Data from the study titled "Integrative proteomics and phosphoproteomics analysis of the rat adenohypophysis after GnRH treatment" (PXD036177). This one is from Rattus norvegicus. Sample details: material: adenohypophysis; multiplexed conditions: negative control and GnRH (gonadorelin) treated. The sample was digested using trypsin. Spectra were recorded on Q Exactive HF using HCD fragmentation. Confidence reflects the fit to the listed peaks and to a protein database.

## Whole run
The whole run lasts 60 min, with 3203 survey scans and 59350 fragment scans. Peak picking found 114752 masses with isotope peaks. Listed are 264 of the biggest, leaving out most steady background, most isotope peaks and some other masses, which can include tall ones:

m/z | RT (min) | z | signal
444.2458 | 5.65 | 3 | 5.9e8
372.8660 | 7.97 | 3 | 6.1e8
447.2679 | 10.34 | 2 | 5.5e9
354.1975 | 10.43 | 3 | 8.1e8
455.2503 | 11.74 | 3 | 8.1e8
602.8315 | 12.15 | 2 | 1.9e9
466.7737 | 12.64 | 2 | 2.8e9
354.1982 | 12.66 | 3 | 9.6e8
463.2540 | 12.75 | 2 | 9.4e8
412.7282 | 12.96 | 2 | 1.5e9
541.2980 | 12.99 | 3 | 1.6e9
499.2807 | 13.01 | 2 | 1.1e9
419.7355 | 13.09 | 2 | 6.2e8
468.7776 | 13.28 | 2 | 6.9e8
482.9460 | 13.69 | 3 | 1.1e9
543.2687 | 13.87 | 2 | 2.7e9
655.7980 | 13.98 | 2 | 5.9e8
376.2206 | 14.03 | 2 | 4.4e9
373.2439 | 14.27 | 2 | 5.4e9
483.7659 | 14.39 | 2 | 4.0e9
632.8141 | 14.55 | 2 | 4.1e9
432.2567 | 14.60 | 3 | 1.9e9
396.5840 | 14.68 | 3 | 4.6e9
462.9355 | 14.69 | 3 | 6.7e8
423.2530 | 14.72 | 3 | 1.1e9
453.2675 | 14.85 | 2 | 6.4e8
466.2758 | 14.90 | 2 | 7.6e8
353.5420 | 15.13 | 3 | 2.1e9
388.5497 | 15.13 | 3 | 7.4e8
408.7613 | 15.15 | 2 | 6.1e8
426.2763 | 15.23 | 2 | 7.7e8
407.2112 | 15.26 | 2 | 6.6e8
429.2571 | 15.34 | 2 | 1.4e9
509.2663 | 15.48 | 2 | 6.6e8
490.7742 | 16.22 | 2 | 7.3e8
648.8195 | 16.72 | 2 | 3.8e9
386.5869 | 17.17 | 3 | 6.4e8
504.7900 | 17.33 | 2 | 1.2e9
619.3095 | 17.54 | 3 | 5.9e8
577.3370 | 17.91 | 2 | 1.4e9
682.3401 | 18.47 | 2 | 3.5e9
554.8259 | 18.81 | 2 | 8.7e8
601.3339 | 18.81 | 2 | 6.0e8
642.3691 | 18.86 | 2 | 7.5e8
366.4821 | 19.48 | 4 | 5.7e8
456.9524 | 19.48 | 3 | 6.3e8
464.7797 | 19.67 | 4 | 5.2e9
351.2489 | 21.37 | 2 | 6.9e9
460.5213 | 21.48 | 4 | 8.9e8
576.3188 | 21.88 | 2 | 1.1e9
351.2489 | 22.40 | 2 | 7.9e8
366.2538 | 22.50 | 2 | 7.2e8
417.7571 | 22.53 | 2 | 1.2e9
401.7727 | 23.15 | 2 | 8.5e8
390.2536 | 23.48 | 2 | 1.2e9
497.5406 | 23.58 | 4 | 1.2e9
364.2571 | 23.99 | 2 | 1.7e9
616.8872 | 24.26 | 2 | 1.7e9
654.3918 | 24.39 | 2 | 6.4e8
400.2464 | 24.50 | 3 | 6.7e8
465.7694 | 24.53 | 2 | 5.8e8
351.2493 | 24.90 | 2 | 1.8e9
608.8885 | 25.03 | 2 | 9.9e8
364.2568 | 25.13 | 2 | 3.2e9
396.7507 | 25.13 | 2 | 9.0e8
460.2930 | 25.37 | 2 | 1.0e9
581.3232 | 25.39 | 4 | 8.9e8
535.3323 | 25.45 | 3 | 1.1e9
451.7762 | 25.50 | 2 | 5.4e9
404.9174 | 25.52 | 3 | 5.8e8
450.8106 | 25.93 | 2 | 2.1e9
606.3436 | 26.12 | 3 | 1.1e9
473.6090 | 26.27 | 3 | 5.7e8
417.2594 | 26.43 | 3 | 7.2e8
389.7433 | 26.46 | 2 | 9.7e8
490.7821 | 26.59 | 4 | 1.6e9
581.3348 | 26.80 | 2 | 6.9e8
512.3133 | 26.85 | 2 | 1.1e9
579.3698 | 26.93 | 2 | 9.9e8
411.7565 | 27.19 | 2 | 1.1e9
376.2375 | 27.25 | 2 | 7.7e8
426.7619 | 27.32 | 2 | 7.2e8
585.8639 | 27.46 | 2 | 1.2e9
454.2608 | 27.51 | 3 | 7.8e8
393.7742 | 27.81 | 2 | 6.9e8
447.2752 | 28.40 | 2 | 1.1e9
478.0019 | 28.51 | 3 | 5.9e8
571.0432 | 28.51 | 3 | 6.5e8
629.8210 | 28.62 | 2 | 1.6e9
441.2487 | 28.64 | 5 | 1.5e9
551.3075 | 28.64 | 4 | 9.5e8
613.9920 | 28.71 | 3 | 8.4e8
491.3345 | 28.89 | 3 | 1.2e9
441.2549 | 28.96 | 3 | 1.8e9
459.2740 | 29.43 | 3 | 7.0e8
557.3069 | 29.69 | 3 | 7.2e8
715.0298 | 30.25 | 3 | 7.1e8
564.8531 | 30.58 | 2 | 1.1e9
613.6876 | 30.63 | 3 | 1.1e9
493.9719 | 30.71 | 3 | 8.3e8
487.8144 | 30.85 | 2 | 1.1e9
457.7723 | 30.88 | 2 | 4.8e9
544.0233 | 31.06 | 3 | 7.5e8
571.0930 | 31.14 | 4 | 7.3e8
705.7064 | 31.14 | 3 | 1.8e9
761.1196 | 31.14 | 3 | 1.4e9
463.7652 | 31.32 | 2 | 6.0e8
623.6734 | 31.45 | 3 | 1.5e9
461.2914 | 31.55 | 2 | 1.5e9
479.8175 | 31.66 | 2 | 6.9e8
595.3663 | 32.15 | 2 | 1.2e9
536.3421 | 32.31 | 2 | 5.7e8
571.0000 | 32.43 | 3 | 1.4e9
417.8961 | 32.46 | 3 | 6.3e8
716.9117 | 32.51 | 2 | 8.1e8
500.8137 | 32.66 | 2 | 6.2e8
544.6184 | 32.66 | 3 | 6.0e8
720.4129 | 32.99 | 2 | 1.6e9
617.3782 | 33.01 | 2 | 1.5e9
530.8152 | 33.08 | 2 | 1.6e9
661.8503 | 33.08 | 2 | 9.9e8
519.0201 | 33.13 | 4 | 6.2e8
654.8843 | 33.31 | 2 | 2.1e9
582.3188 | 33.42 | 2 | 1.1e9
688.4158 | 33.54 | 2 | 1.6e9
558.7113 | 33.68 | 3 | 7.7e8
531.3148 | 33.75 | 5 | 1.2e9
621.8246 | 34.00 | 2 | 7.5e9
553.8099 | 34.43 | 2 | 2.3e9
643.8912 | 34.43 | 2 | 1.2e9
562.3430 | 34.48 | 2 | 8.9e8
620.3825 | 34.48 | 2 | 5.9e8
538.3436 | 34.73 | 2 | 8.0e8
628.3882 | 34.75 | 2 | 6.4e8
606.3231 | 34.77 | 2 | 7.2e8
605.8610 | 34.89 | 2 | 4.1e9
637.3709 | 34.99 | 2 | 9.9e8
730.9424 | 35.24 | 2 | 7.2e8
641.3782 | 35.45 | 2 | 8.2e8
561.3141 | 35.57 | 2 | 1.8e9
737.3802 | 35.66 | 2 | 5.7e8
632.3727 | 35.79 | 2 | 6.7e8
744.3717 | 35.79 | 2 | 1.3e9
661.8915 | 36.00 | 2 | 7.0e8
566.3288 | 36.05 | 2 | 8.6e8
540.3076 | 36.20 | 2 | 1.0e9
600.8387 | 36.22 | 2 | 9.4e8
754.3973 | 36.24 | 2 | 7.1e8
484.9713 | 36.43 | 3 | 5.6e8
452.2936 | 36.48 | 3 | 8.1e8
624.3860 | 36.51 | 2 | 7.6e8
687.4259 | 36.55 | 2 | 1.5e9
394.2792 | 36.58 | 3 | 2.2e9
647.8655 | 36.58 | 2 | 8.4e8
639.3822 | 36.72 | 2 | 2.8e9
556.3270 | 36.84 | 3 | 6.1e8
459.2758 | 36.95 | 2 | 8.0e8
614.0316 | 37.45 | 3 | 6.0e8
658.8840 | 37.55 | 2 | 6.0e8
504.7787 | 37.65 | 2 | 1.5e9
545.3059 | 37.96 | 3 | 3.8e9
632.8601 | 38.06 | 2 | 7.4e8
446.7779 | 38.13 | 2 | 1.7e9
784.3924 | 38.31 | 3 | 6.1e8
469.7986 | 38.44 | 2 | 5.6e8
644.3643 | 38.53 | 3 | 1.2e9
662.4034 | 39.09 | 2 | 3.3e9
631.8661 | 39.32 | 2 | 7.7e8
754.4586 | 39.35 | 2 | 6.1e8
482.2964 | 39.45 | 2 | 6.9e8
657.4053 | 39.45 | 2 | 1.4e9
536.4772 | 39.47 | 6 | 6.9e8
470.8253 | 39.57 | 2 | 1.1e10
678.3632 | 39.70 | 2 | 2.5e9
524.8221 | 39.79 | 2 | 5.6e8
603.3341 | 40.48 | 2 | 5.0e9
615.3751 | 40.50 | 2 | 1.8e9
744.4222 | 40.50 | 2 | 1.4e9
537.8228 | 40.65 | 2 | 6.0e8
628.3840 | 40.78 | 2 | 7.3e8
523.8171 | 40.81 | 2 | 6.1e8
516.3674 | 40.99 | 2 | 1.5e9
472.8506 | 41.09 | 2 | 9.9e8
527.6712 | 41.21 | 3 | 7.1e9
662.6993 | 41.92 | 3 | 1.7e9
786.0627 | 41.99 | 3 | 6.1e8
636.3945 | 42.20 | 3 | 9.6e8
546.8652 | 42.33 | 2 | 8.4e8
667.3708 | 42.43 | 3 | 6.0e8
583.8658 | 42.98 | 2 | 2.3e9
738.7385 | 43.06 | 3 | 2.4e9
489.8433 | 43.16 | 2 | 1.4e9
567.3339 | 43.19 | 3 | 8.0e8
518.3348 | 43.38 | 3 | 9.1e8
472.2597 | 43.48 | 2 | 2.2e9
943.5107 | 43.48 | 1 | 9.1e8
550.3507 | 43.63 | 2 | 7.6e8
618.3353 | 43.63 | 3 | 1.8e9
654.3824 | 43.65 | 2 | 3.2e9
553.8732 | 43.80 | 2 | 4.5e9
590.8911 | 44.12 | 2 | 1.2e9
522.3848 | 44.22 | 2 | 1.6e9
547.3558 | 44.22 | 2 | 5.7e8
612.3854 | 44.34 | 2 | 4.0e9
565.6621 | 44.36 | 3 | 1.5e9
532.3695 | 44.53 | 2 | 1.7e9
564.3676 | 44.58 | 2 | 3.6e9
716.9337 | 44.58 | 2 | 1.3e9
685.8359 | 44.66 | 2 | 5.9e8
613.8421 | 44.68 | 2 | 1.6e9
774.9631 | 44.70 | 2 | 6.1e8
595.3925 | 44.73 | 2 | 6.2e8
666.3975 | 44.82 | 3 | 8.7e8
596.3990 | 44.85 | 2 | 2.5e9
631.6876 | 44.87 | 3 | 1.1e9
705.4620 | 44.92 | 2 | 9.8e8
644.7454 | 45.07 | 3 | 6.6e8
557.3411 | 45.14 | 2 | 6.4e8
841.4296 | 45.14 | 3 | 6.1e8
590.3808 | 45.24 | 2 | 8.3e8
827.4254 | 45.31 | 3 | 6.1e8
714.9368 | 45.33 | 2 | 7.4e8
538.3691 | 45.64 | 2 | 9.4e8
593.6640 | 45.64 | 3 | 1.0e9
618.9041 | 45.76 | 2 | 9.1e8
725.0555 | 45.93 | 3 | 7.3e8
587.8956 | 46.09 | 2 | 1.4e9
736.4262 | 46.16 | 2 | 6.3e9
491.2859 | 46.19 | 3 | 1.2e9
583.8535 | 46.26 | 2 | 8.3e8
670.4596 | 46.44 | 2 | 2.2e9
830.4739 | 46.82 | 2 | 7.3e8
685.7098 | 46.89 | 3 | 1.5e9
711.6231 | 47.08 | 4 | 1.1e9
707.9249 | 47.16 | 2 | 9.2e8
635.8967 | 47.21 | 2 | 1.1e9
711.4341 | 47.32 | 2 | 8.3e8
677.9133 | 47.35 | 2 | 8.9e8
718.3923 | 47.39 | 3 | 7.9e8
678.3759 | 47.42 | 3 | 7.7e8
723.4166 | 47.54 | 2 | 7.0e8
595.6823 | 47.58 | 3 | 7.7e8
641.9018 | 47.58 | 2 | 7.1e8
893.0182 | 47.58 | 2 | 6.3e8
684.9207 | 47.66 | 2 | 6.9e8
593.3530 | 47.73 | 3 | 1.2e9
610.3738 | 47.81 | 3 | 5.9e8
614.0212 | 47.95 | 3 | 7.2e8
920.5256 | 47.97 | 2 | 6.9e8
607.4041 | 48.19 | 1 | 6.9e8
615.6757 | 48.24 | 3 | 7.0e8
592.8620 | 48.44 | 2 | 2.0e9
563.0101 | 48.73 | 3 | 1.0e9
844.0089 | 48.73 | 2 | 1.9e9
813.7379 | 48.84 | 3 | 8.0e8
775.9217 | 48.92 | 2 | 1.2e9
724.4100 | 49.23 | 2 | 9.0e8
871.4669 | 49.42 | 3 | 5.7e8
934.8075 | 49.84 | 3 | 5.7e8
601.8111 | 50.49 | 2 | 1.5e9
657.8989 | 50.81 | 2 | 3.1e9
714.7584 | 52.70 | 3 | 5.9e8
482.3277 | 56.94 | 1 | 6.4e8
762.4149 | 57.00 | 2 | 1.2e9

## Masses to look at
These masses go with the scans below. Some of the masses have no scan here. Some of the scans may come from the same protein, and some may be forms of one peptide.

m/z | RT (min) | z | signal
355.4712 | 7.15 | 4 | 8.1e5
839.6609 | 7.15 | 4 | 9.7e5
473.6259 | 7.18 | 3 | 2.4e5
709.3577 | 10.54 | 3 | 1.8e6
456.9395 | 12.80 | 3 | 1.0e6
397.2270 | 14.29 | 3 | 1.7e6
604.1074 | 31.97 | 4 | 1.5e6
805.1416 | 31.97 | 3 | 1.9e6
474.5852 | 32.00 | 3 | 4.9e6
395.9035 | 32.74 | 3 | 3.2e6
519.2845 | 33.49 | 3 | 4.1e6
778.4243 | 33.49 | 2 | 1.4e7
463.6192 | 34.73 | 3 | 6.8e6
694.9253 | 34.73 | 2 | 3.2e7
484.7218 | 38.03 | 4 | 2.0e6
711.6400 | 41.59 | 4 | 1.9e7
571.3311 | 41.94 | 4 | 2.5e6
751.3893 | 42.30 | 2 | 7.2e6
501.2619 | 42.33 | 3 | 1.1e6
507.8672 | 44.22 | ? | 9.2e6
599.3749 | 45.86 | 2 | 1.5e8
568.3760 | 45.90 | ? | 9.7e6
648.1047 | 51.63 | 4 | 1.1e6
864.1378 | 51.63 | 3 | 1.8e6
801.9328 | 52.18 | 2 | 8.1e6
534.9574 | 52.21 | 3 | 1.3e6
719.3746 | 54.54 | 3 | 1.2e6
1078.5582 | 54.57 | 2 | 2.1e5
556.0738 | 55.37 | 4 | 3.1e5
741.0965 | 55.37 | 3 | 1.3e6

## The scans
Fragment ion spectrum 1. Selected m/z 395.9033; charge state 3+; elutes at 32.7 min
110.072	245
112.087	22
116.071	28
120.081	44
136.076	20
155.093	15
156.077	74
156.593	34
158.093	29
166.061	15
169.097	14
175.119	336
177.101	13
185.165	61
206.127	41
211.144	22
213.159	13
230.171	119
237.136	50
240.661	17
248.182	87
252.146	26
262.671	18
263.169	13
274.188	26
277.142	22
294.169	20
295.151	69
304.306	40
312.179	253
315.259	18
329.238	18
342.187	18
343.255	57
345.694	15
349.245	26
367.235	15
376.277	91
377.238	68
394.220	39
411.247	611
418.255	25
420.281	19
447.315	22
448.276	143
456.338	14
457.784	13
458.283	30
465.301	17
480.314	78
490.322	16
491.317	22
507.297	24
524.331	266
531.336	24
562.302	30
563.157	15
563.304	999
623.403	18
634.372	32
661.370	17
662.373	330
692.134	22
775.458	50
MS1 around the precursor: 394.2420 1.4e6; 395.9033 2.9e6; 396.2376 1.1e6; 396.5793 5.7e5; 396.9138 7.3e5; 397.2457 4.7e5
Marked peaks: 110.07 (immonium H); 112.09 (immonium R-NH3); 120.08 (immonium F); 156.59 (y2 2+); 158.09 (y1-NH3); 175.12 (y1); 185.17 (VI-CO internal); 206.13 (y3 2+); 213.16 (VI internal); 230.17 (whole tag); 237.14 (VH internal); 262.67 (y4 2+); 294.17 (y2-H2O); 295.15 (y2-NH3); 312.18 (y2); 349.25 (a1); 377.24 (b1); 394.22 (y3-NH3); 411.25 (y3); 420.28 (a2); 448.28 (b2); 524.33 (y4); 563.30 (b3); 623.40 (y5); 662.37 (b4); 775.46 (b5)
Matches:
* (+229.16)-FADVIVHR (confident, 99%)
Source protein: DIS3-like exonuclease 2 (Dis3l2, A0A0G2K6W6)

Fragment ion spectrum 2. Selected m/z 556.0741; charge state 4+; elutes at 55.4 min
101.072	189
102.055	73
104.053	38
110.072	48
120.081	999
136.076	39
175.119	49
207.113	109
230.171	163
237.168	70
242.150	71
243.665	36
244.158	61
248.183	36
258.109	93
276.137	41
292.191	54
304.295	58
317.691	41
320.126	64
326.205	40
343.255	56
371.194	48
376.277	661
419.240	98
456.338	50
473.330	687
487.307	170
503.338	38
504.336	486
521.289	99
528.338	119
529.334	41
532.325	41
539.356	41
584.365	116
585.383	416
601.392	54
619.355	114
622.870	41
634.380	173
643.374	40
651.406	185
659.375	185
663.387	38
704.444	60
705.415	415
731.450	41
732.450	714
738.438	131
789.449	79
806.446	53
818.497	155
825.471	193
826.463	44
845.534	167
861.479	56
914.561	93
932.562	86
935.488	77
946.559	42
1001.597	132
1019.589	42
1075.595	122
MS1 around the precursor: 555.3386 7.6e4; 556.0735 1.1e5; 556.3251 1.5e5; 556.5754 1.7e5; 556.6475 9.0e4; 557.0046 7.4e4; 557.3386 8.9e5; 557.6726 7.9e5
Marked peaks: 101.07 (immonium Q); 102.06 (immonium E); 120.08 (immonium F); 136.08 (immonium Y); 230.17 (whole tag); 237.17 (y2 2+); 242.15 (LQ internal); 258.11 (QE internal); 320.13 (FDG internal); 371.19 (LQE internal); 376.28 (y1); 473.33 (y2); 521.29 (b3); 584.37 (y3-NH3); 601.39 (y3); 634.38 (b4); 705.42 (b5); 818.50 (b6); 946.56 (b7); 1075.60 (b8)
Matches:
* (+229.16)-YGALALQEIFDGIQPK(+229.16) (confident, 99%)
Source protein: Exportin-2 (Cse1l, A0ABK0L107)

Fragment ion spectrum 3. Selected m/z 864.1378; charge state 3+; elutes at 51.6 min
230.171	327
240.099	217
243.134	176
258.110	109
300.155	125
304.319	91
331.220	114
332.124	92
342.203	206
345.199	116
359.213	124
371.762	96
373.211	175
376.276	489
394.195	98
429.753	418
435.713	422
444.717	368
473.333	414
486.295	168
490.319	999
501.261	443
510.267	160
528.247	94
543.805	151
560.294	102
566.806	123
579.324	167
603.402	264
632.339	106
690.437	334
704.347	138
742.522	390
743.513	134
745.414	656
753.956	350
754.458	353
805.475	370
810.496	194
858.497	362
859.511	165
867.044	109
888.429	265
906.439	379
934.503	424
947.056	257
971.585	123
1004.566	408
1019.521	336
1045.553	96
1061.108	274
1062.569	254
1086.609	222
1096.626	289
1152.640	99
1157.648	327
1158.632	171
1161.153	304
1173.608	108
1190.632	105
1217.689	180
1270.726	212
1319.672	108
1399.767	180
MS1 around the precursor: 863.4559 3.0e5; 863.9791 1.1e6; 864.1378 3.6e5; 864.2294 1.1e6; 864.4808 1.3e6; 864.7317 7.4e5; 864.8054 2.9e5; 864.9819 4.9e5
Marked peaks: 230.17 (whole tag); 300.16 (LDA internal); 331.22 (b1); 342.20 (ILD internal); 376.28 (y1); 490.32 (y2); 603.40 (y3); 632.34 (b4); 690.44 (y4); 745.41 (b5); 805.48 (y5); 858.50 (b6); 934.50 (y6); 971.59 (b7); 1045.55 (y7-NH3); 1062.57 (y7); 1086.61 (b8); 1157.65 (b9); 1173.61 (y8-NH3); 1190.63 (y8); 1270.73 (b10); 1319.67 (y9); 1399.77 (b11)
Matches:
* (+229.16)-TPM(+15.99)GIILDALEQQEDSINK(+229.16) via the M+1 peak (probable, 85%)
* (+229.16)-TP(+15.99)MGIILDALEQQEDSINK(+229.16) via the M+1 peak (unlikely, 10%)
Source protein: PRA1 family protein 3 (Arl6ip5, Q9ES40)

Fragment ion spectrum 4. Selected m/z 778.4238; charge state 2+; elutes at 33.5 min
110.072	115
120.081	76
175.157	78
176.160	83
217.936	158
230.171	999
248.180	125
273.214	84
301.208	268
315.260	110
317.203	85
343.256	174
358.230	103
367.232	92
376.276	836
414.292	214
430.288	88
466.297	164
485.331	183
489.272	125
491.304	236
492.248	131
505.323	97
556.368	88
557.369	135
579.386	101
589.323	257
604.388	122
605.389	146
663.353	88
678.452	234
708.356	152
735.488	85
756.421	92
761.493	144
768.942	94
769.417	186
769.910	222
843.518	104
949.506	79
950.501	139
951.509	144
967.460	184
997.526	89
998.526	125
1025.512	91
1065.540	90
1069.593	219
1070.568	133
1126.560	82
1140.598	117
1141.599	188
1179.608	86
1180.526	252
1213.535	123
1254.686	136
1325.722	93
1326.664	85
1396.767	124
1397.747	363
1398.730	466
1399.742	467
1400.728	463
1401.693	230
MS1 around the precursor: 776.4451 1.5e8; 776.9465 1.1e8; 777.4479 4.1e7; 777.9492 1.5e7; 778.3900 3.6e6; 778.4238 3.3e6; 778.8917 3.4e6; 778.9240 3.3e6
Marked peaks: 120.08 (immonium F); 230.17 (whole tag); 317.20 (b1); 376.28 (y1); 430.29 (b2); 491.30 (y2); 663.35 (y4); 769.42 (parent-H2O 2+); 769.91 (parent-NH3 2+); 1025.51 (y7); 1065.54 (b8); 1126.56 (y8)
Matches:
* (+229.16)-SLTNTFGDDK(+229.16) (confident, 99%)
Source protein: DIS3-like exonuclease 2 (Dis3l2, A0A0G2K6W6)

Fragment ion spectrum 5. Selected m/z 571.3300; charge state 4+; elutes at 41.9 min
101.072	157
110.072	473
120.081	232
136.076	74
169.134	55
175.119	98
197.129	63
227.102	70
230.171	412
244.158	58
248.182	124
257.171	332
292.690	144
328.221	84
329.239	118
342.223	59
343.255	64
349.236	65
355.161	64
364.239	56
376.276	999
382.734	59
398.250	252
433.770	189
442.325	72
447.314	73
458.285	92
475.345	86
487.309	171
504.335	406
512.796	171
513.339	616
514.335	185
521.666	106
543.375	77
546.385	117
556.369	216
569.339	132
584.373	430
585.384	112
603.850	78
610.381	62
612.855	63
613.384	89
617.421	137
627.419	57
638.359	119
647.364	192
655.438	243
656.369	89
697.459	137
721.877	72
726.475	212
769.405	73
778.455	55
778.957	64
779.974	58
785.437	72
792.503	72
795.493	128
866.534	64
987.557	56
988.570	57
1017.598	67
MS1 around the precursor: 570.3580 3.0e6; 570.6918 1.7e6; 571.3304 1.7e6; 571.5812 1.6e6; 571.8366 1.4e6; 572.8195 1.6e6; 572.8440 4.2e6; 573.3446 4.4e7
Marked peaks: 101.07 (immonium Q); 110.07 (immonium H); 230.17 (whole tag); 244.16 (y2-NH3 2+); 355.16 (PEQ internal); 376.28 (y1); 382.73 (b5 2+); 487.31 (y2-NH3); 504.34 (y2); 512.80 (b7 2+); 569.34 (b8 2+); 603.85 (b9-H2O 2+); 610.38 (b4-NH3); 612.86 (b9 2+); 617.42 (y3); 647.36 (b10-H2O 2+); 656.37 (b10 2+)
Matches:
* (+229.16)-ANIVHLM(+15.99)LSSPEQIQK(+229.16) (confident, 99%)
Source protein: Exportin-2 (Cse1l, A0ABK0L107)

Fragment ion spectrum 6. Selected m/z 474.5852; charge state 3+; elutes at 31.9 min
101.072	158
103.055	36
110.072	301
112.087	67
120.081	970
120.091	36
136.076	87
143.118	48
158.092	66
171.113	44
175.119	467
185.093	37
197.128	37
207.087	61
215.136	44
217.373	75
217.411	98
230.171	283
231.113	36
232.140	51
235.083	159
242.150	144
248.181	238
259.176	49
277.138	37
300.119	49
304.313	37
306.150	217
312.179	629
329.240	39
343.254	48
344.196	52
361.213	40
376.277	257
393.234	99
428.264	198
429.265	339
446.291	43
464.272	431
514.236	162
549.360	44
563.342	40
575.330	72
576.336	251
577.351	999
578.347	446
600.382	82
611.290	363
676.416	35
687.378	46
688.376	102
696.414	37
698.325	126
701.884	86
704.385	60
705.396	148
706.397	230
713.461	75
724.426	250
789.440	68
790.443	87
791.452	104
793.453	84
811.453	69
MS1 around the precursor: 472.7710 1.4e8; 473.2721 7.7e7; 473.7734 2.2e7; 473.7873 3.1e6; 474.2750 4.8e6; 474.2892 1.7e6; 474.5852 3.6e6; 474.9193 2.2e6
Marked peaks: 110.07 (immonium H); 112.09 (immonium R-NH3); 120.08 (immonium F); 136.08 (immonium Y); 158.09 (y1-NH3); 175.12 (y1); 185.09 (SP internal); 230.17 (whole tag); 300.12 (PSD internal); 306.15 (y5 2+); 312.18 (y2); 393.23 (b1); 464.27 (b2); 514.24 (y4); 549.36 (a3); 577.35 (b3); 611.29 (y5); 698.33 (y6); 724.43 (b4); 793.45 (b5-H2O); 811.45 (b5)
Matches:
* (+229.16)-YALFSPSDHR (confident, 99%)
Source protein: DIS3-like exonuclease 2 (Dis3l2, A0A0G2K6W6)

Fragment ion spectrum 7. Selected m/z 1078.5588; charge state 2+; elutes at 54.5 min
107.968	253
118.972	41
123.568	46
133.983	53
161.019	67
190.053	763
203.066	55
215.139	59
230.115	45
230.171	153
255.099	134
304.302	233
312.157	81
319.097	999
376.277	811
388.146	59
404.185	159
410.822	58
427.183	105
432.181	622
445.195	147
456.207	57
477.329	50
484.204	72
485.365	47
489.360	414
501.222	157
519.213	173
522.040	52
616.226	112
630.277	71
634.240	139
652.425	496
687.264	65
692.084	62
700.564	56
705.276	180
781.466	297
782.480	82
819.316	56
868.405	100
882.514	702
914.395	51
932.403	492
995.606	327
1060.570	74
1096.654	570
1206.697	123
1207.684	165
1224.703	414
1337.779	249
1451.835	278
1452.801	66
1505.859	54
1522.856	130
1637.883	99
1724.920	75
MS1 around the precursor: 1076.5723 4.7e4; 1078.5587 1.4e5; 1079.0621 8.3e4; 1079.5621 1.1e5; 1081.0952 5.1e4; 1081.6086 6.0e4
Marked peaks: 190.05 (b1); 203.07 (SD internal); 215.14 (TL internal); 230.12 (QT internal); 230.17 (whole tag); 255.10 (b2-CH4SO); 319.10 (b2); 376.28 (y1); 388.15 (SDAN internal); 404.19 (a3); 432.18 (b3); 445.20 (ELSD internal); 489.36 (y2); 519.21 (b4); 616.23 (b5-H2O); 634.24 (b5); 652.43 (y3); 687.26 (b6-H2O); 705.28 (b6); 781.47 (y4); 819.32 (b7); 868.41 (b8-CH4SO); 882.51 (y5); 914.40 (b8-H2O); 932.40 (b8); 995.61 (y6); 1096.65 (y7); 1206.70 (y8-H2O); 1207.68 (y8-NH3); 1224.70 (y8); 1337.78 (y9); 1451.84 (y10); 1505.86 (y11-NH3); 1522.86 (y11); 1637.88 (y12); 1724.92 (y13)
Matches:
* (+42.01)-M(+15.99)ELSDANLQTLTEYLK(+229.16) (confident, 99%)
Source protein: Exportin-2 (Cse1l, A0ABK0L107)

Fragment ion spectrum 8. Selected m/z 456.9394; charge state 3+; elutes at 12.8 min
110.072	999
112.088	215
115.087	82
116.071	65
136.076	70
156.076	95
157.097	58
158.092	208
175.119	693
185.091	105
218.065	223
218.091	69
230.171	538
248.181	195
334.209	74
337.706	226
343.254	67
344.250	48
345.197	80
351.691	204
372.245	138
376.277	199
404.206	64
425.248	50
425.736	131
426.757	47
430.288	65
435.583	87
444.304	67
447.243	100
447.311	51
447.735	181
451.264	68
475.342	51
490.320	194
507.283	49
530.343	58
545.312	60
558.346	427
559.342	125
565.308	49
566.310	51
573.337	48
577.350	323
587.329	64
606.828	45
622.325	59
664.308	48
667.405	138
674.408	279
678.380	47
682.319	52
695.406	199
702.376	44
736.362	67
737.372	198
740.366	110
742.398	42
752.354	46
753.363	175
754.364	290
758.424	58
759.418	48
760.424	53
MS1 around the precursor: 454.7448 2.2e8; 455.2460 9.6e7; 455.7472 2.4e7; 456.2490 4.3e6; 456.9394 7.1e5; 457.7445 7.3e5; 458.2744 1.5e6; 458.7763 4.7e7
Marked peaks: 110.07 (immonium H); 230.17 (whole tag); 337.71 (y4 2+); 343.25 (b1); 376.28 (y1); 444.30 (b2); 451.26 (parent-NH3 3+); 490.32 (y2); 558.35 (b3); 559.34 (y3-H2O); 577.35 (y3); 674.41 (y4); 678.38 (b4-NH3); 695.41 (b4)
Matches:
* (+229.16)-ITNHPSNK(+229.16) (confident, 99%)
Source protein: Methyl-CpG binding domain protein 3 (Mbd3, F7EY92)

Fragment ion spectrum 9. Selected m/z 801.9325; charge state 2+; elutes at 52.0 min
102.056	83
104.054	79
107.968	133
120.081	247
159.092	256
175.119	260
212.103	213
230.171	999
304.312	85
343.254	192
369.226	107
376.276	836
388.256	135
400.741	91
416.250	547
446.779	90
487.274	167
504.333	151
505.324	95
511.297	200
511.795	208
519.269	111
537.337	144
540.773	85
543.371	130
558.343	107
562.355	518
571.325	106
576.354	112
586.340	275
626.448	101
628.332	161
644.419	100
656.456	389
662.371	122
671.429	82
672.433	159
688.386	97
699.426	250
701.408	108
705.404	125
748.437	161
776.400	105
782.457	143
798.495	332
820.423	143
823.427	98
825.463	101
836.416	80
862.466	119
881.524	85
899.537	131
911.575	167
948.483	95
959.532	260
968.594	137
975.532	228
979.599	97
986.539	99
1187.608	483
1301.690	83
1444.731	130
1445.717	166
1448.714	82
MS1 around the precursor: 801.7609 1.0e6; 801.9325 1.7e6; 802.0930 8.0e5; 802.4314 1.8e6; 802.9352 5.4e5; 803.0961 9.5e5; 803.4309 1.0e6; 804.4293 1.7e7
Marked peaks: 102.06 (immonium E); 104.05 (immonium M); 159.09 (immonium W); 175.12 (y1); 230.17 (whole tag); 388.26 (a1); 416.25 (b1); 519.27 (y4); 628.33 (b3); 975.53 (y8); 1187.61 (y10)
Matches:
* (+229.16)-WPDLLTEMVNR (probable, 90%)
Source protein: Exportin-2 (Cse1l, A0ABK0L107)
Likely interfering peptide: (+229.16)-AGEVITVLDDSDPNWWK(+229.16)/3 at m/z 801.76, with 376.28 (y1); 487.27 (b3); 562.36 (y2); 586.34 (b4); 699.43 (b5); 748.44 (y3); 899.54 (b7); 959.53 (y5); 1444.73 (b12)

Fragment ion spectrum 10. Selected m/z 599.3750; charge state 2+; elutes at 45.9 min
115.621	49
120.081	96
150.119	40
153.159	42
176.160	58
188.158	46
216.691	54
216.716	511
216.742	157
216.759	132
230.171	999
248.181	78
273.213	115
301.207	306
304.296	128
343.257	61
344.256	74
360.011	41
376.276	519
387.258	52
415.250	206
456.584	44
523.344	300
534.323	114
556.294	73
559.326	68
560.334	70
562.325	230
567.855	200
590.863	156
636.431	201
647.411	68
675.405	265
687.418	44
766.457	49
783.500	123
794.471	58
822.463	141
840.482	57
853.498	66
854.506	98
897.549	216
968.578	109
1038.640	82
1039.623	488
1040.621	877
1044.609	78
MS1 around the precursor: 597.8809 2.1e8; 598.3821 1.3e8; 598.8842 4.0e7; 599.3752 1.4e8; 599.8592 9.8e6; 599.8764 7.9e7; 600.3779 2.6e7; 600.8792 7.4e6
Marked peaks: 120.08 (immonium F); 230.17 (whole tag); 273.21 (a1); 301.21 (b1); 376.28 (y1); 387.26 (a3); 415.25 (b3); 523.34 (y2); 534.32 (a4); 562.33 (b4); 590.86 (parent-NH3 2+); 636.43 (y3); 647.41 (a5); 675.41 (b5); 783.50 (y4); 822.46 (b6); 897.55 (y6)
Matches:
* (+229.16)-AGGFLFK(+229.16) (probable, 95%)
Source protein: Synemin (Synm, G3V9G5)

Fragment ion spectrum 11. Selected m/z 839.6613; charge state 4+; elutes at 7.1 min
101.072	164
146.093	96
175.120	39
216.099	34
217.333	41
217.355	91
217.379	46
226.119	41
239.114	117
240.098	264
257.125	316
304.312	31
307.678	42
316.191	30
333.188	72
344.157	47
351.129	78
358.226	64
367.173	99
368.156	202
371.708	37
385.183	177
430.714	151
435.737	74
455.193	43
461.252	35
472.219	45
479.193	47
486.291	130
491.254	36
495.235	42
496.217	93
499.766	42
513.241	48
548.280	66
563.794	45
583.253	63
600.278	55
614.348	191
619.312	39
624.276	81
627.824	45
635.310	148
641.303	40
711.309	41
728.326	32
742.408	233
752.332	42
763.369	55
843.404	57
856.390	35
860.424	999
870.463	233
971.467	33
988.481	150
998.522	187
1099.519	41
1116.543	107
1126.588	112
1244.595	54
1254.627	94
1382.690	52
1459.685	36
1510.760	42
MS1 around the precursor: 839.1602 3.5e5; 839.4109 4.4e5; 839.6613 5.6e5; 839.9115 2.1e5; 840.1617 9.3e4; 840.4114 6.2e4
Marked peaks: 101.07 (immonium Q); 175.12 (y1); 216.10 (QS internal); 226.12 (QP internal); 257.13 (QQ internal); 333.19 (y3); 344.16 (QQS internal); 358.23 (b1); 385.18 (QQQ internal); 430.71 (y8 2+); 461.25 (y4); 486.29 (b2); 513.24 (QQQQ internal); 548.28 (y5); 614.35 (b3); 635.31 (y6); 742.41 (b4); 763.37 (y7); 843.40 (y8-NH3); 860.42 (y8); 870.46 (b5); 971.47 (y9-NH3); 988.48 (y9); 998.52 (b6); 1099.52 (y10-NH3); 1116.54 (y10); 1126.59 (b7); 1244.60 (y11); 1254.63 (b8); 1382.69 (b9); 1459.69 (y13); 1510.76 (b10)
Matches:
* (+229.16)-QQQQQQQQQQQQQSQQQQPQSSQGTR via the M+2 peak (probable, 95%)
Source protein: Zinc finger, MYND-type containing 8 (Zmynd8, A0A8I5XZV4)

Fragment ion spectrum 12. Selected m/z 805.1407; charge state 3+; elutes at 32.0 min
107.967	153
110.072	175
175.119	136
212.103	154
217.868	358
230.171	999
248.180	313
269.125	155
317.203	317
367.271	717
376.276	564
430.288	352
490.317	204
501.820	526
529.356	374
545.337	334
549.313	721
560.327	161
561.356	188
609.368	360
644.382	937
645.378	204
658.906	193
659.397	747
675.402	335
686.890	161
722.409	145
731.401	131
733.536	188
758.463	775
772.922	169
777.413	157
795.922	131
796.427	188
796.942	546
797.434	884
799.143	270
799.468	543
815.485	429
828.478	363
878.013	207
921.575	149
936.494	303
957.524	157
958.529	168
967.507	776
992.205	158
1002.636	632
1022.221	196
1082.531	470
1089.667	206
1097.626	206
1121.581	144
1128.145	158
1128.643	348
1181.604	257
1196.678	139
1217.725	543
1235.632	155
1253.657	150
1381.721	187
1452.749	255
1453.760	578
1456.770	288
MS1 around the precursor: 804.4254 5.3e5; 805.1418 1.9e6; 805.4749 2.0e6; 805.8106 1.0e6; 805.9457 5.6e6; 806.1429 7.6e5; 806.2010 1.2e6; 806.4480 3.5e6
Marked peaks: 230.17 (whole tag); 269.13 (GPN internal); 367.27 (y2 2+); 376.28 (y1); 501.82 (y5 2+); 545.34 (y6 2+); 560.33 (b4); 609.37 (y8 2+); 658.91 (y9 2+); 659.40 (b5); 733.54 (y2); 758.46 (b6); 799.14 (parent-H2O 3+); 799.47 (parent-NH3 3+); 815.49 (b7); 828.48 (y13 2+); 878.01 (y14 2+); 1002.64 (y5); 1089.67 (y6); 1097.63 (b10); 1196.68 (b11); 1217.73 (y8)
Matches:
* (+229.16)-GVSSVVGPNAVGASPGDK(+229.16)K(+229.16) (confident, 99%)
Source protein: DIS3-like exonuclease 2 (Dis3l2, A0A0G2K6W6)

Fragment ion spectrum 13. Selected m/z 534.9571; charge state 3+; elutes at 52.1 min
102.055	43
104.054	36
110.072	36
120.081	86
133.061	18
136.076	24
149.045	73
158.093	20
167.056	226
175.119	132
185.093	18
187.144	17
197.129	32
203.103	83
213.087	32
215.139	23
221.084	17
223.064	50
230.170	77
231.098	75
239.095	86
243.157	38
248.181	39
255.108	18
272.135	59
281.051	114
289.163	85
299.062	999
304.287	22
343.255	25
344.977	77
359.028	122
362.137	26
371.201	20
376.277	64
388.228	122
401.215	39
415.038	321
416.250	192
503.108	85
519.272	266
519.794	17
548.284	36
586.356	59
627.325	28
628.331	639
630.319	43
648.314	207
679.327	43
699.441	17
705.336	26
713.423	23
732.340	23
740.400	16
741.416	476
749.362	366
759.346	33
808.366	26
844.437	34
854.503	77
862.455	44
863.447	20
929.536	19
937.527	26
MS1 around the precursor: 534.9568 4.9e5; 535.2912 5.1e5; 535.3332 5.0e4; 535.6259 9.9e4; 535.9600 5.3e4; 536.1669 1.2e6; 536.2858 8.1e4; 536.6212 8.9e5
The same neutral mass as scan 9, at another charge and at about the same time. The peaks in common include scan 9's b1, b3, y1 and y4.
Marked peaks: 102.06 (immonium E); 104.05 (immonium M); 158.09 (y1-NH3); 175.12 (y1); 185.09 (PD-CO internal); 187.14 (LT-CO internal); 197.13 (LT-H2O internal); 203.10 (TE-CO internal); 213.09 (PD internal); 215.14 (LT internal); 230.17 (whole tag); 231.10 (TE internal); 272.14 (y2-NH3); 289.16 (y2); 362.14 (TEM internal); 371.20 (y3-NH3); 388.23 (y3); 416.25 (b1); 519.27 (y4); 628.33 (b3); 648.31 (y5); 713.42 (a4); 732.34 (y6-NH3); 741.42 (b4); 749.36 (y6); 844.44 (y7-H2O); 854.50 (b5); 862.46 (y7)
Matches:
* (+229.16)-WPDLLTEMVNR (confident, 99%)
Source protein: Exportin-2 (Cse1l, A0ABK0L107)

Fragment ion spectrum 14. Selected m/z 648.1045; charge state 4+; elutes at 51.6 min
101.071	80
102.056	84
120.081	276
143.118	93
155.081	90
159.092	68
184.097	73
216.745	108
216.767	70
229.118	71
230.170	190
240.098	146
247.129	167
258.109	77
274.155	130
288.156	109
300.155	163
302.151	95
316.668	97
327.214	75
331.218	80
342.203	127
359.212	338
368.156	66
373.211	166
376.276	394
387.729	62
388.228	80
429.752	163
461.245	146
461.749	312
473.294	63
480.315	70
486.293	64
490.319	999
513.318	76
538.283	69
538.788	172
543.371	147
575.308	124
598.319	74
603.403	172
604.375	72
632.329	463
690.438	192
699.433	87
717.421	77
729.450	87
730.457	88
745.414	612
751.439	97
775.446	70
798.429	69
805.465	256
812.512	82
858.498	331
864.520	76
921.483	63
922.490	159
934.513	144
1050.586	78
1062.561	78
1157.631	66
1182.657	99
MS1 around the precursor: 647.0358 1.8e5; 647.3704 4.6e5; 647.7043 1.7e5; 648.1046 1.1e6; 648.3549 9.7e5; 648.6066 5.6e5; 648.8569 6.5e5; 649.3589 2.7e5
Marked peaks: 101.07 (immonium Q); 102.06 (immonium E); 229.12 (LD internal); 230.17 (whole tag); 240.10 (EQ-H2O internal); 258.11 (EQ internal); 300.16 (LDA internal); 331.22 (b1); 342.20 (ILD internal); 376.28 (y1); 473.29 (y2-NH3); 490.32 (y2); 575.31 (b3); 603.40 (y3); 632.33 (b4); 690.44 (y4); 717.42 (a5); 745.41 (b5); 805.47 (y5); 858.50 (b6); 934.51 (y6); 1062.56 (y7)
Matches:
* (+229.16)-TPM(+15.99)GIILDALEQQEDSINK(+229.16) (confident, 99%)
Source protein: PRA1 family protein 3 (Arl6ip5, Q9ES40)

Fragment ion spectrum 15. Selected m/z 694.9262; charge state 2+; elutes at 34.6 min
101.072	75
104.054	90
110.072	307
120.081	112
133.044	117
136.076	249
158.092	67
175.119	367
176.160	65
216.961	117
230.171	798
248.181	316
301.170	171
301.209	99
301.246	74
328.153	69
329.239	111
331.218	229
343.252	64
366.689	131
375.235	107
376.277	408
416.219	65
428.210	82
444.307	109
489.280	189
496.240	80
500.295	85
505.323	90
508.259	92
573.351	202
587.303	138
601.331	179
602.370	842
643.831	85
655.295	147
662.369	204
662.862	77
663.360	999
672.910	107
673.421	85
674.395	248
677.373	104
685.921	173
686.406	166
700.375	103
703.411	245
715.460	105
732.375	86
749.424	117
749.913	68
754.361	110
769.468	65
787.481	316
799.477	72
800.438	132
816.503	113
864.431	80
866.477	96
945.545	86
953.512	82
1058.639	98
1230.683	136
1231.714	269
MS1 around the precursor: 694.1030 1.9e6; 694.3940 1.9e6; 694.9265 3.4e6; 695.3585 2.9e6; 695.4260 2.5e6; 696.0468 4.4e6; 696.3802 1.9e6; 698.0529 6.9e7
Marked peaks: 230.17 (whole tag); 331.22 (b1); 376.28 (y1); 444.31 (b2); 505.32 (y2); 573.35 (b3); 602.37 (y3); 674.40 (b4); 685.92 (parent-H2O 2+); 686.41 (parent-NH3 2+); 715.46 (y4); 769.47 (b5-H2O); 787.48 (b5); 799.48 (y5-NH3); 816.50 (y5); 945.55 (y6); 1058.64 (y7)
Matches:
* (+229.16)-TLETLPEK(+229.16) (confident, 99%)
Source protein: Porphobilinogen deaminase (Hmbs, P19356)

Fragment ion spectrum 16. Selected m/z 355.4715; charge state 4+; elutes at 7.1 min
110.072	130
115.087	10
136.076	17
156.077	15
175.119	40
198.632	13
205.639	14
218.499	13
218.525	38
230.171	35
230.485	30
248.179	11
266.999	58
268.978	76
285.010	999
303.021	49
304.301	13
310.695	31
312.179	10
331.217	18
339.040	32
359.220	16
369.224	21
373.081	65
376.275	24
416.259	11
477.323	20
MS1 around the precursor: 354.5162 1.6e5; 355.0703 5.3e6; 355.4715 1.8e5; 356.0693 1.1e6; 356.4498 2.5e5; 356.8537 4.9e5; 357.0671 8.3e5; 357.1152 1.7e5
Marked peaks: 110.07 (immonium H); 230.17 (whole tag); 310.70 (b3 2+); 359.22 (b4 2+); 376.28 (y1); 477.32 (y2)
Matches:
* (+229.16)-RHPPPQTK(+229.16) (probable, 90%)
Source protein: DIS3-like exonuclease 2 (Dis3l2, A0A0G2K6W6)

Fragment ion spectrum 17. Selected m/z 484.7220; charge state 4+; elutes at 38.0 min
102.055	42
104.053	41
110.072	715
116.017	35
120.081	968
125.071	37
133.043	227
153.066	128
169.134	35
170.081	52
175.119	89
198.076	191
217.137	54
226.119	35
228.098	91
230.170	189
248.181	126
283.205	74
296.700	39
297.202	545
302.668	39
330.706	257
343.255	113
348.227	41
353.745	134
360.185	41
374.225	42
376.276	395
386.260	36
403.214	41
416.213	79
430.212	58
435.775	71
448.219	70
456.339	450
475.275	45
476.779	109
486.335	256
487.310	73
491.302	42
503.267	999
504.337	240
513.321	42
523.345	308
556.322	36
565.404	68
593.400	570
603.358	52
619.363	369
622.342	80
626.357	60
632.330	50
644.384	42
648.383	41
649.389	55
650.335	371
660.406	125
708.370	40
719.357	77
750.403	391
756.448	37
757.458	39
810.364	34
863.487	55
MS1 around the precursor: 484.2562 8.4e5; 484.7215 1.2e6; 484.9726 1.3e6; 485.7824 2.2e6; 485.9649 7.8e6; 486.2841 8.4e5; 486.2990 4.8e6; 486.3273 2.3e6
Marked peaks: no assignments
Matches: unidentified

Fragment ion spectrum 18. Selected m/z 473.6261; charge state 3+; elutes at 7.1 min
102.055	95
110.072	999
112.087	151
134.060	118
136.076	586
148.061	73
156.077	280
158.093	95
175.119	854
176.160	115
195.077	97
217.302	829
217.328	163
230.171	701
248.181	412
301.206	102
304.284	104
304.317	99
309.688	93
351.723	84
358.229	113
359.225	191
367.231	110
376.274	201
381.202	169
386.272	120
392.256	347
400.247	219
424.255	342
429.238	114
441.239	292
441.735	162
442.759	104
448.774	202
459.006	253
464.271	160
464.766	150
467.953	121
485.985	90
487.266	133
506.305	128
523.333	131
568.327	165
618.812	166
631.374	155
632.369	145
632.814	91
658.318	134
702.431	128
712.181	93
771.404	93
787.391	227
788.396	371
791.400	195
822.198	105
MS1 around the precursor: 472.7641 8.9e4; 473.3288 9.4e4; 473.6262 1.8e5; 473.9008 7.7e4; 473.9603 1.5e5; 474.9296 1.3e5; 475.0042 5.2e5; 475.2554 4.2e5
Marked peaks: 110.07 (immonium H); 112.09 (immonium R-NH3); 230.17 (whole tag); 351.72 (y4 2+); 359.23 (b4 2+); 376.27 (y1); 386.27 (b1); 400.25 (y5 2+); 448.77 (y6 2+); 467.95 (parent-NH3 3+); 506.31 (b2-NH3); 523.33 (b2); 702.43 (y4)
Matches:
* (+229.16)-RHPPPQTK(+229.16) (probable, 95%)
Source protein: DIS3-like exonuclease 2 (Dis3l2, A0A0G2K6W6)

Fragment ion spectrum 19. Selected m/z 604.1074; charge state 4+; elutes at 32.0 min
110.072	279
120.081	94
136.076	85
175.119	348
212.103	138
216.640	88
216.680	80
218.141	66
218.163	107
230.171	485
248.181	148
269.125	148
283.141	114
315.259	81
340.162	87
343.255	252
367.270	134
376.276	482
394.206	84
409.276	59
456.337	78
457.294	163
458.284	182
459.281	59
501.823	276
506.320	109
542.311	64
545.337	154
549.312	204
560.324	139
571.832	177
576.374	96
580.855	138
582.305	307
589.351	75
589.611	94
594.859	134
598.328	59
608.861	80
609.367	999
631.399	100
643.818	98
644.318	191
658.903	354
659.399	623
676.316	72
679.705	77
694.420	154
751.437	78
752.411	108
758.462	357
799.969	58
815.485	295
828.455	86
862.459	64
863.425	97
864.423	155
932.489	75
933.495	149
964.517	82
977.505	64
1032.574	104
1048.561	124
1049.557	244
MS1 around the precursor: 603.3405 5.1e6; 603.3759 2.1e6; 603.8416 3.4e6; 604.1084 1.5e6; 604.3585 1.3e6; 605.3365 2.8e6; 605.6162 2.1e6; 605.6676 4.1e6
Same neutral mass as scan 12, at another charge and at about the same time. Shared peaks include scan 12's b6, b7, y1, y2 2+, y5 2+, y6 2+, y8 2+ and y9 2+.
Marked peaks: 212.10 (PN internal); 230.17 (whole tag); 269.13 (GPN internal); 283.14 (PNA internal); 340.16 (GPNA internal); 367.27 (y2 2+); 376.28 (y1); 501.82 (y5 2+); 542.31 (b4-H2O); 545.34 (y6 2+); 560.32 (b4); 580.86 (y7 2+); 609.37 (y8 2+); 631.40 (a5); 658.90 (y9 2+); 659.40 (b5); 694.42 (y10 2+); 751.44 (y11 2+); 758.46 (b6); 799.97 (y12 2+); 815.49 (b7)
Matches:
* (+229.16)-GVSSVVGPNAVGASPGDK(+229.16)K(+229.16) (confident, 99%)
Source protein: DIS3-like exonuclease 2 (Dis3l2, A0A0G2K6W6)

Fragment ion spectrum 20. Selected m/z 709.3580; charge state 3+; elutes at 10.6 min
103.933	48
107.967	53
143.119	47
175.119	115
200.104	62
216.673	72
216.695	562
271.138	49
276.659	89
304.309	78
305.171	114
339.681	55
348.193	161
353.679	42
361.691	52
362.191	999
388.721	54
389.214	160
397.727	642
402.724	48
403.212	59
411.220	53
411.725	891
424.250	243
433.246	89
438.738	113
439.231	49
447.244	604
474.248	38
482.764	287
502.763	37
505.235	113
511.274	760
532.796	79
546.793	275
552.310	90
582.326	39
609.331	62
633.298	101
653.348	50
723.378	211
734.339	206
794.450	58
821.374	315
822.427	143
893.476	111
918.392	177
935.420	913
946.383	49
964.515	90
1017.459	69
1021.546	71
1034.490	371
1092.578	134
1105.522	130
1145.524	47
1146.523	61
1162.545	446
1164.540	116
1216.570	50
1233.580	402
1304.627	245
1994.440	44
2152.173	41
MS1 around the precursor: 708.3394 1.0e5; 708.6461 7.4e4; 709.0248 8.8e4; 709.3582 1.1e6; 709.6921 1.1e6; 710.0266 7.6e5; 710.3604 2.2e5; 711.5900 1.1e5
Marked peaks: 175.12 (y1); 200.10 (AAG internal); 271.14 (GNV internal); 276.66 (b3 2+); 305.17 (b4 2+); 353.68 (b5-NH3 2+); 362.19 (b5 2+); 402.72 (b6-H2O 2+); 403.21 (b6-NH3 2+); 411.73 (b6 2+); 424.25 (b2); 438.74 (b7-NH3 2+); 447.24 (b7 2+); 474.25 (b8-NH3 2+); 482.76 (b8 2+); 502.76 (b9-NH3 2+); 505.24 (y4); 511.27 (b9 2+); 546.79 (b10 2+); 552.31 (b3); 609.33 (b4); 633.30 (y5); 653.35 (b12 2+); 723.38 (b5); 734.34 (y6); 821.37 (y7); 893.48 (b7); 918.39 (y8-NH3); 935.42 (y8); 964.52 (b8); 1017.46 (y9-NH3); 1021.55 (b9); 1034.49 (y9); 1092.58 (b10); 1105.52 (y10); 1145.52 (y11-NH3); 1146.52 (y11-NH3 13C); 1162.55 (y11); 1216.57 (y12-NH3); 1233.58 (y12); 1304.63 (y13)
Matches:
* (+229.16)-GHQGNVAAGAVNSTQSNER (confident, 99%)
Source protein: Synemin (Synm, G3V9G5)

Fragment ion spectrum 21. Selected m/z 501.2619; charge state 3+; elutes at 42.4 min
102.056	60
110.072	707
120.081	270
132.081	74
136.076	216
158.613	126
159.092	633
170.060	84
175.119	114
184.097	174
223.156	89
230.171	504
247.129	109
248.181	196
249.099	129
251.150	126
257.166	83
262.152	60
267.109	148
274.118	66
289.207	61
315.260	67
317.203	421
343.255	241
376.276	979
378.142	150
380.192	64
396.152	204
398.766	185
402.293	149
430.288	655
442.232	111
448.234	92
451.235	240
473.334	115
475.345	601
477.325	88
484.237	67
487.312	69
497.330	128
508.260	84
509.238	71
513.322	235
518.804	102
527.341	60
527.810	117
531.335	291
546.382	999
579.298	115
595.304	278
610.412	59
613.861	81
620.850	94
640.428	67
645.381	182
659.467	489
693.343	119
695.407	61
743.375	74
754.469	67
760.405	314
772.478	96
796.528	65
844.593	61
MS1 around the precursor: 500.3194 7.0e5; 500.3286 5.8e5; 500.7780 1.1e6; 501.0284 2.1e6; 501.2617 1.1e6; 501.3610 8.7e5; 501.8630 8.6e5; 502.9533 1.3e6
Marked peaks: 120.08 (immonium F); 136.08 (immonium Y); 175.12 (y1); 230.17 (whole tag); 317.20 (a1); 448.23 (y3); 508.26 (b2); 579.30 (b3); 595.30 (y4); 693.34 (b4)
Matches:
* (+229.16)-DYANTLFIC(+57.02)R (probable, 90%)
Source protein: DIS3-like exonuclease 2 (Dis3l2, A0A0G2K6W6)
Likely interfering peptide: (+229.16)-SLTNDWEEHLAVK(+229.16)/4 at m/z 500.78, with 376.28 (y1); 430.29 (b2); 475.35 (y2); 531.34 (b3); 546.38 (y3); 645.38 (b4); 659.47 (y4); 760.41 (b5); 796.53 (y5)

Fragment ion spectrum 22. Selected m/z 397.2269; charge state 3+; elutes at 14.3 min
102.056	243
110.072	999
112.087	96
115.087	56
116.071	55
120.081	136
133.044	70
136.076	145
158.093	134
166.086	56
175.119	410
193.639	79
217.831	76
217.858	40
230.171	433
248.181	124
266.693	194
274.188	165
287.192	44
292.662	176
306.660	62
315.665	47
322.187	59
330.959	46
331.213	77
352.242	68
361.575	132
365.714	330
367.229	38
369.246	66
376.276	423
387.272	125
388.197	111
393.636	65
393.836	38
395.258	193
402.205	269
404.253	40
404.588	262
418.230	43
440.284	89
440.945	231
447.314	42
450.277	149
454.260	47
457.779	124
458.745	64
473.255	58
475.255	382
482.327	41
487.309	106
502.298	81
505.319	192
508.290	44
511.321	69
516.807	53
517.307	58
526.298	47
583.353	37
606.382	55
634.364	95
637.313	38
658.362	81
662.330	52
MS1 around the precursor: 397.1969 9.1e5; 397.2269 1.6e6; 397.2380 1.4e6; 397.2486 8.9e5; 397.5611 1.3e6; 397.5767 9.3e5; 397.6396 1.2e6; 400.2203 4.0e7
Marked peaks: 112.09 (immonium R-NH3); 133.04 (immonium C(cam)); 158.09 (y1-NH3); 175.12 (y1); 193.64 (b1 2+); 230.17 (whole tag); 274.19 (y2); 387.27 (y3); 402.21 (b5 2+); 440.28 (b2-NH3); 458.75 (b6 2+); 502.30 (y4); 511.32 (b3-NH3); 662.33 (y5)
Matches:
* (+229.16)-RAAC(+57.02)DLVR (confident, 99%)
Source protein: Exportin-2 (Cse1l, A0ABK0L107)

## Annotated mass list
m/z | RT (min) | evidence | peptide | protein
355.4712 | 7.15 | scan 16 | (+229.16)-RHPPPQTK(+229.16) | Dis3l2
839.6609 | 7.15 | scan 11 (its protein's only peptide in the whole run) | (+229.16)-QQQQQQQQQQQQQSQQQQPQSSQGTR via the M+2 peak | Zmynd8 (rests on one peptide)
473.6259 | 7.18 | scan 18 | (+229.16)-RHPPPQTK(+229.16) | Dis3l2
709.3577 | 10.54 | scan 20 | (+229.16)-GHQGNVAAGAVNSTQSNER | Synm
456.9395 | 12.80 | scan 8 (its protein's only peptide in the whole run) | (+229.16)-ITNHPSNK(+229.16) | Mbd3 (rests on one peptide)
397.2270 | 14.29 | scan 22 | (+229.16)-RAAC(+57.02)DLVR | Cse1l
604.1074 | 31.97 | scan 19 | (+229.16)-GVSSVVGPNAVGASPGDK(+229.16)K(+229.16) | Dis3l2
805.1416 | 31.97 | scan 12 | (+229.16)-GVSSVVGPNAVGASPGDK(+229.16)K(+229.16) | Dis3l2
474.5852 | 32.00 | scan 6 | (+229.16)-YALFSPSDHR | Dis3l2
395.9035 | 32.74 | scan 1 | (+229.16)-FADVIVHR | Dis3l2
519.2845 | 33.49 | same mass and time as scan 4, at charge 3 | (+229.16)-SLTNTFGDDK(+229.16) | Dis3l2
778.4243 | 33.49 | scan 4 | (+229.16)-SLTNTFGDDK(+229.16) | Dis3l2
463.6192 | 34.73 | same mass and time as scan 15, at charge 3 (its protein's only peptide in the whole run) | (+229.16)-TLETLPEK(+229.16) | Hmbs (rests on one peptide)
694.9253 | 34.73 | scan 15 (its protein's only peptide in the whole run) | (+229.16)-TLETLPEK(+229.16) | Hmbs (rests on one peptide)
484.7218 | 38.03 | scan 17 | unknown | -
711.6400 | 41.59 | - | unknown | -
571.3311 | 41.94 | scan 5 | (+229.16)-ANIVHLM(+15.99)LSSPEQIQK(+229.16) | Cse1l
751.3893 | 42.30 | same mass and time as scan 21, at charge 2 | (+229.16)-DYANTLFIC(+57.02)R | Dis3l2
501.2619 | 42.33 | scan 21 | (+229.16)-DYANTLFIC(+57.02)R | Dis3l2
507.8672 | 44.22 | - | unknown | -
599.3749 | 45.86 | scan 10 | (+229.16)-AGGFLFK(+229.16) | Synm
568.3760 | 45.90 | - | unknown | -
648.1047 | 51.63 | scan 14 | (+229.16)-TPM(+15.99)GIILDALEQQEDSINK(+229.16) | Arl6ip5
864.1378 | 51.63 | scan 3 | (+229.16)-TPM(+15.99)GIILDALEQQEDSINK(+229.16) via the M+1 peak (site uncertain) | Arl6ip5
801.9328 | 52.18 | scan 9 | (+229.16)-WPDLLTEMVNR | Cse1l
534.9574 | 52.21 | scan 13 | (+229.16)-WPDLLTEMVNR | Cse1l
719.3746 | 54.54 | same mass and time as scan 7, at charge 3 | (+42.01)-M(+15.99)ELSDANLQTLTEYLK(+229.16) | Cse1l
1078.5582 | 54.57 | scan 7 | (+42.01)-M(+15.99)ELSDANLQTLTEYLK(+229.16) | Cse1l
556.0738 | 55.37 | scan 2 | (+229.16)-YGALALQEIFDGIQPK(+229.16) | Cse1l
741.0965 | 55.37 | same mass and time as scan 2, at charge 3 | (+229.16)-YGALALQEIFDGIQPK(+229.16) | Cse1l

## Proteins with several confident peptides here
- Scans 1, 4, 6, 12, 16, 18, 19 and 21: 6 peptides of DIS3-like exonuclease 2 (Dis3l2, A0A0G2K6W6). These scans cover residues 18-36, 277-286, 307-316, 621-628, 655-664 and 718-725 of its 890 residues.
- Scans 2, 5, 7, 9, 13 and 22: 5 peptides of Exportin-2 (Cse1l, A0ABK0L107). These scans cover residues 1-16, 94-109, 127-137, 384-391 and 801-816 of its 978 residues.
- Scans 10 and 20: 2 peptides of Synemin (Synm, G3V9G5). These scans cover residues 474-492 and 1058-1064 of its 1557 residues.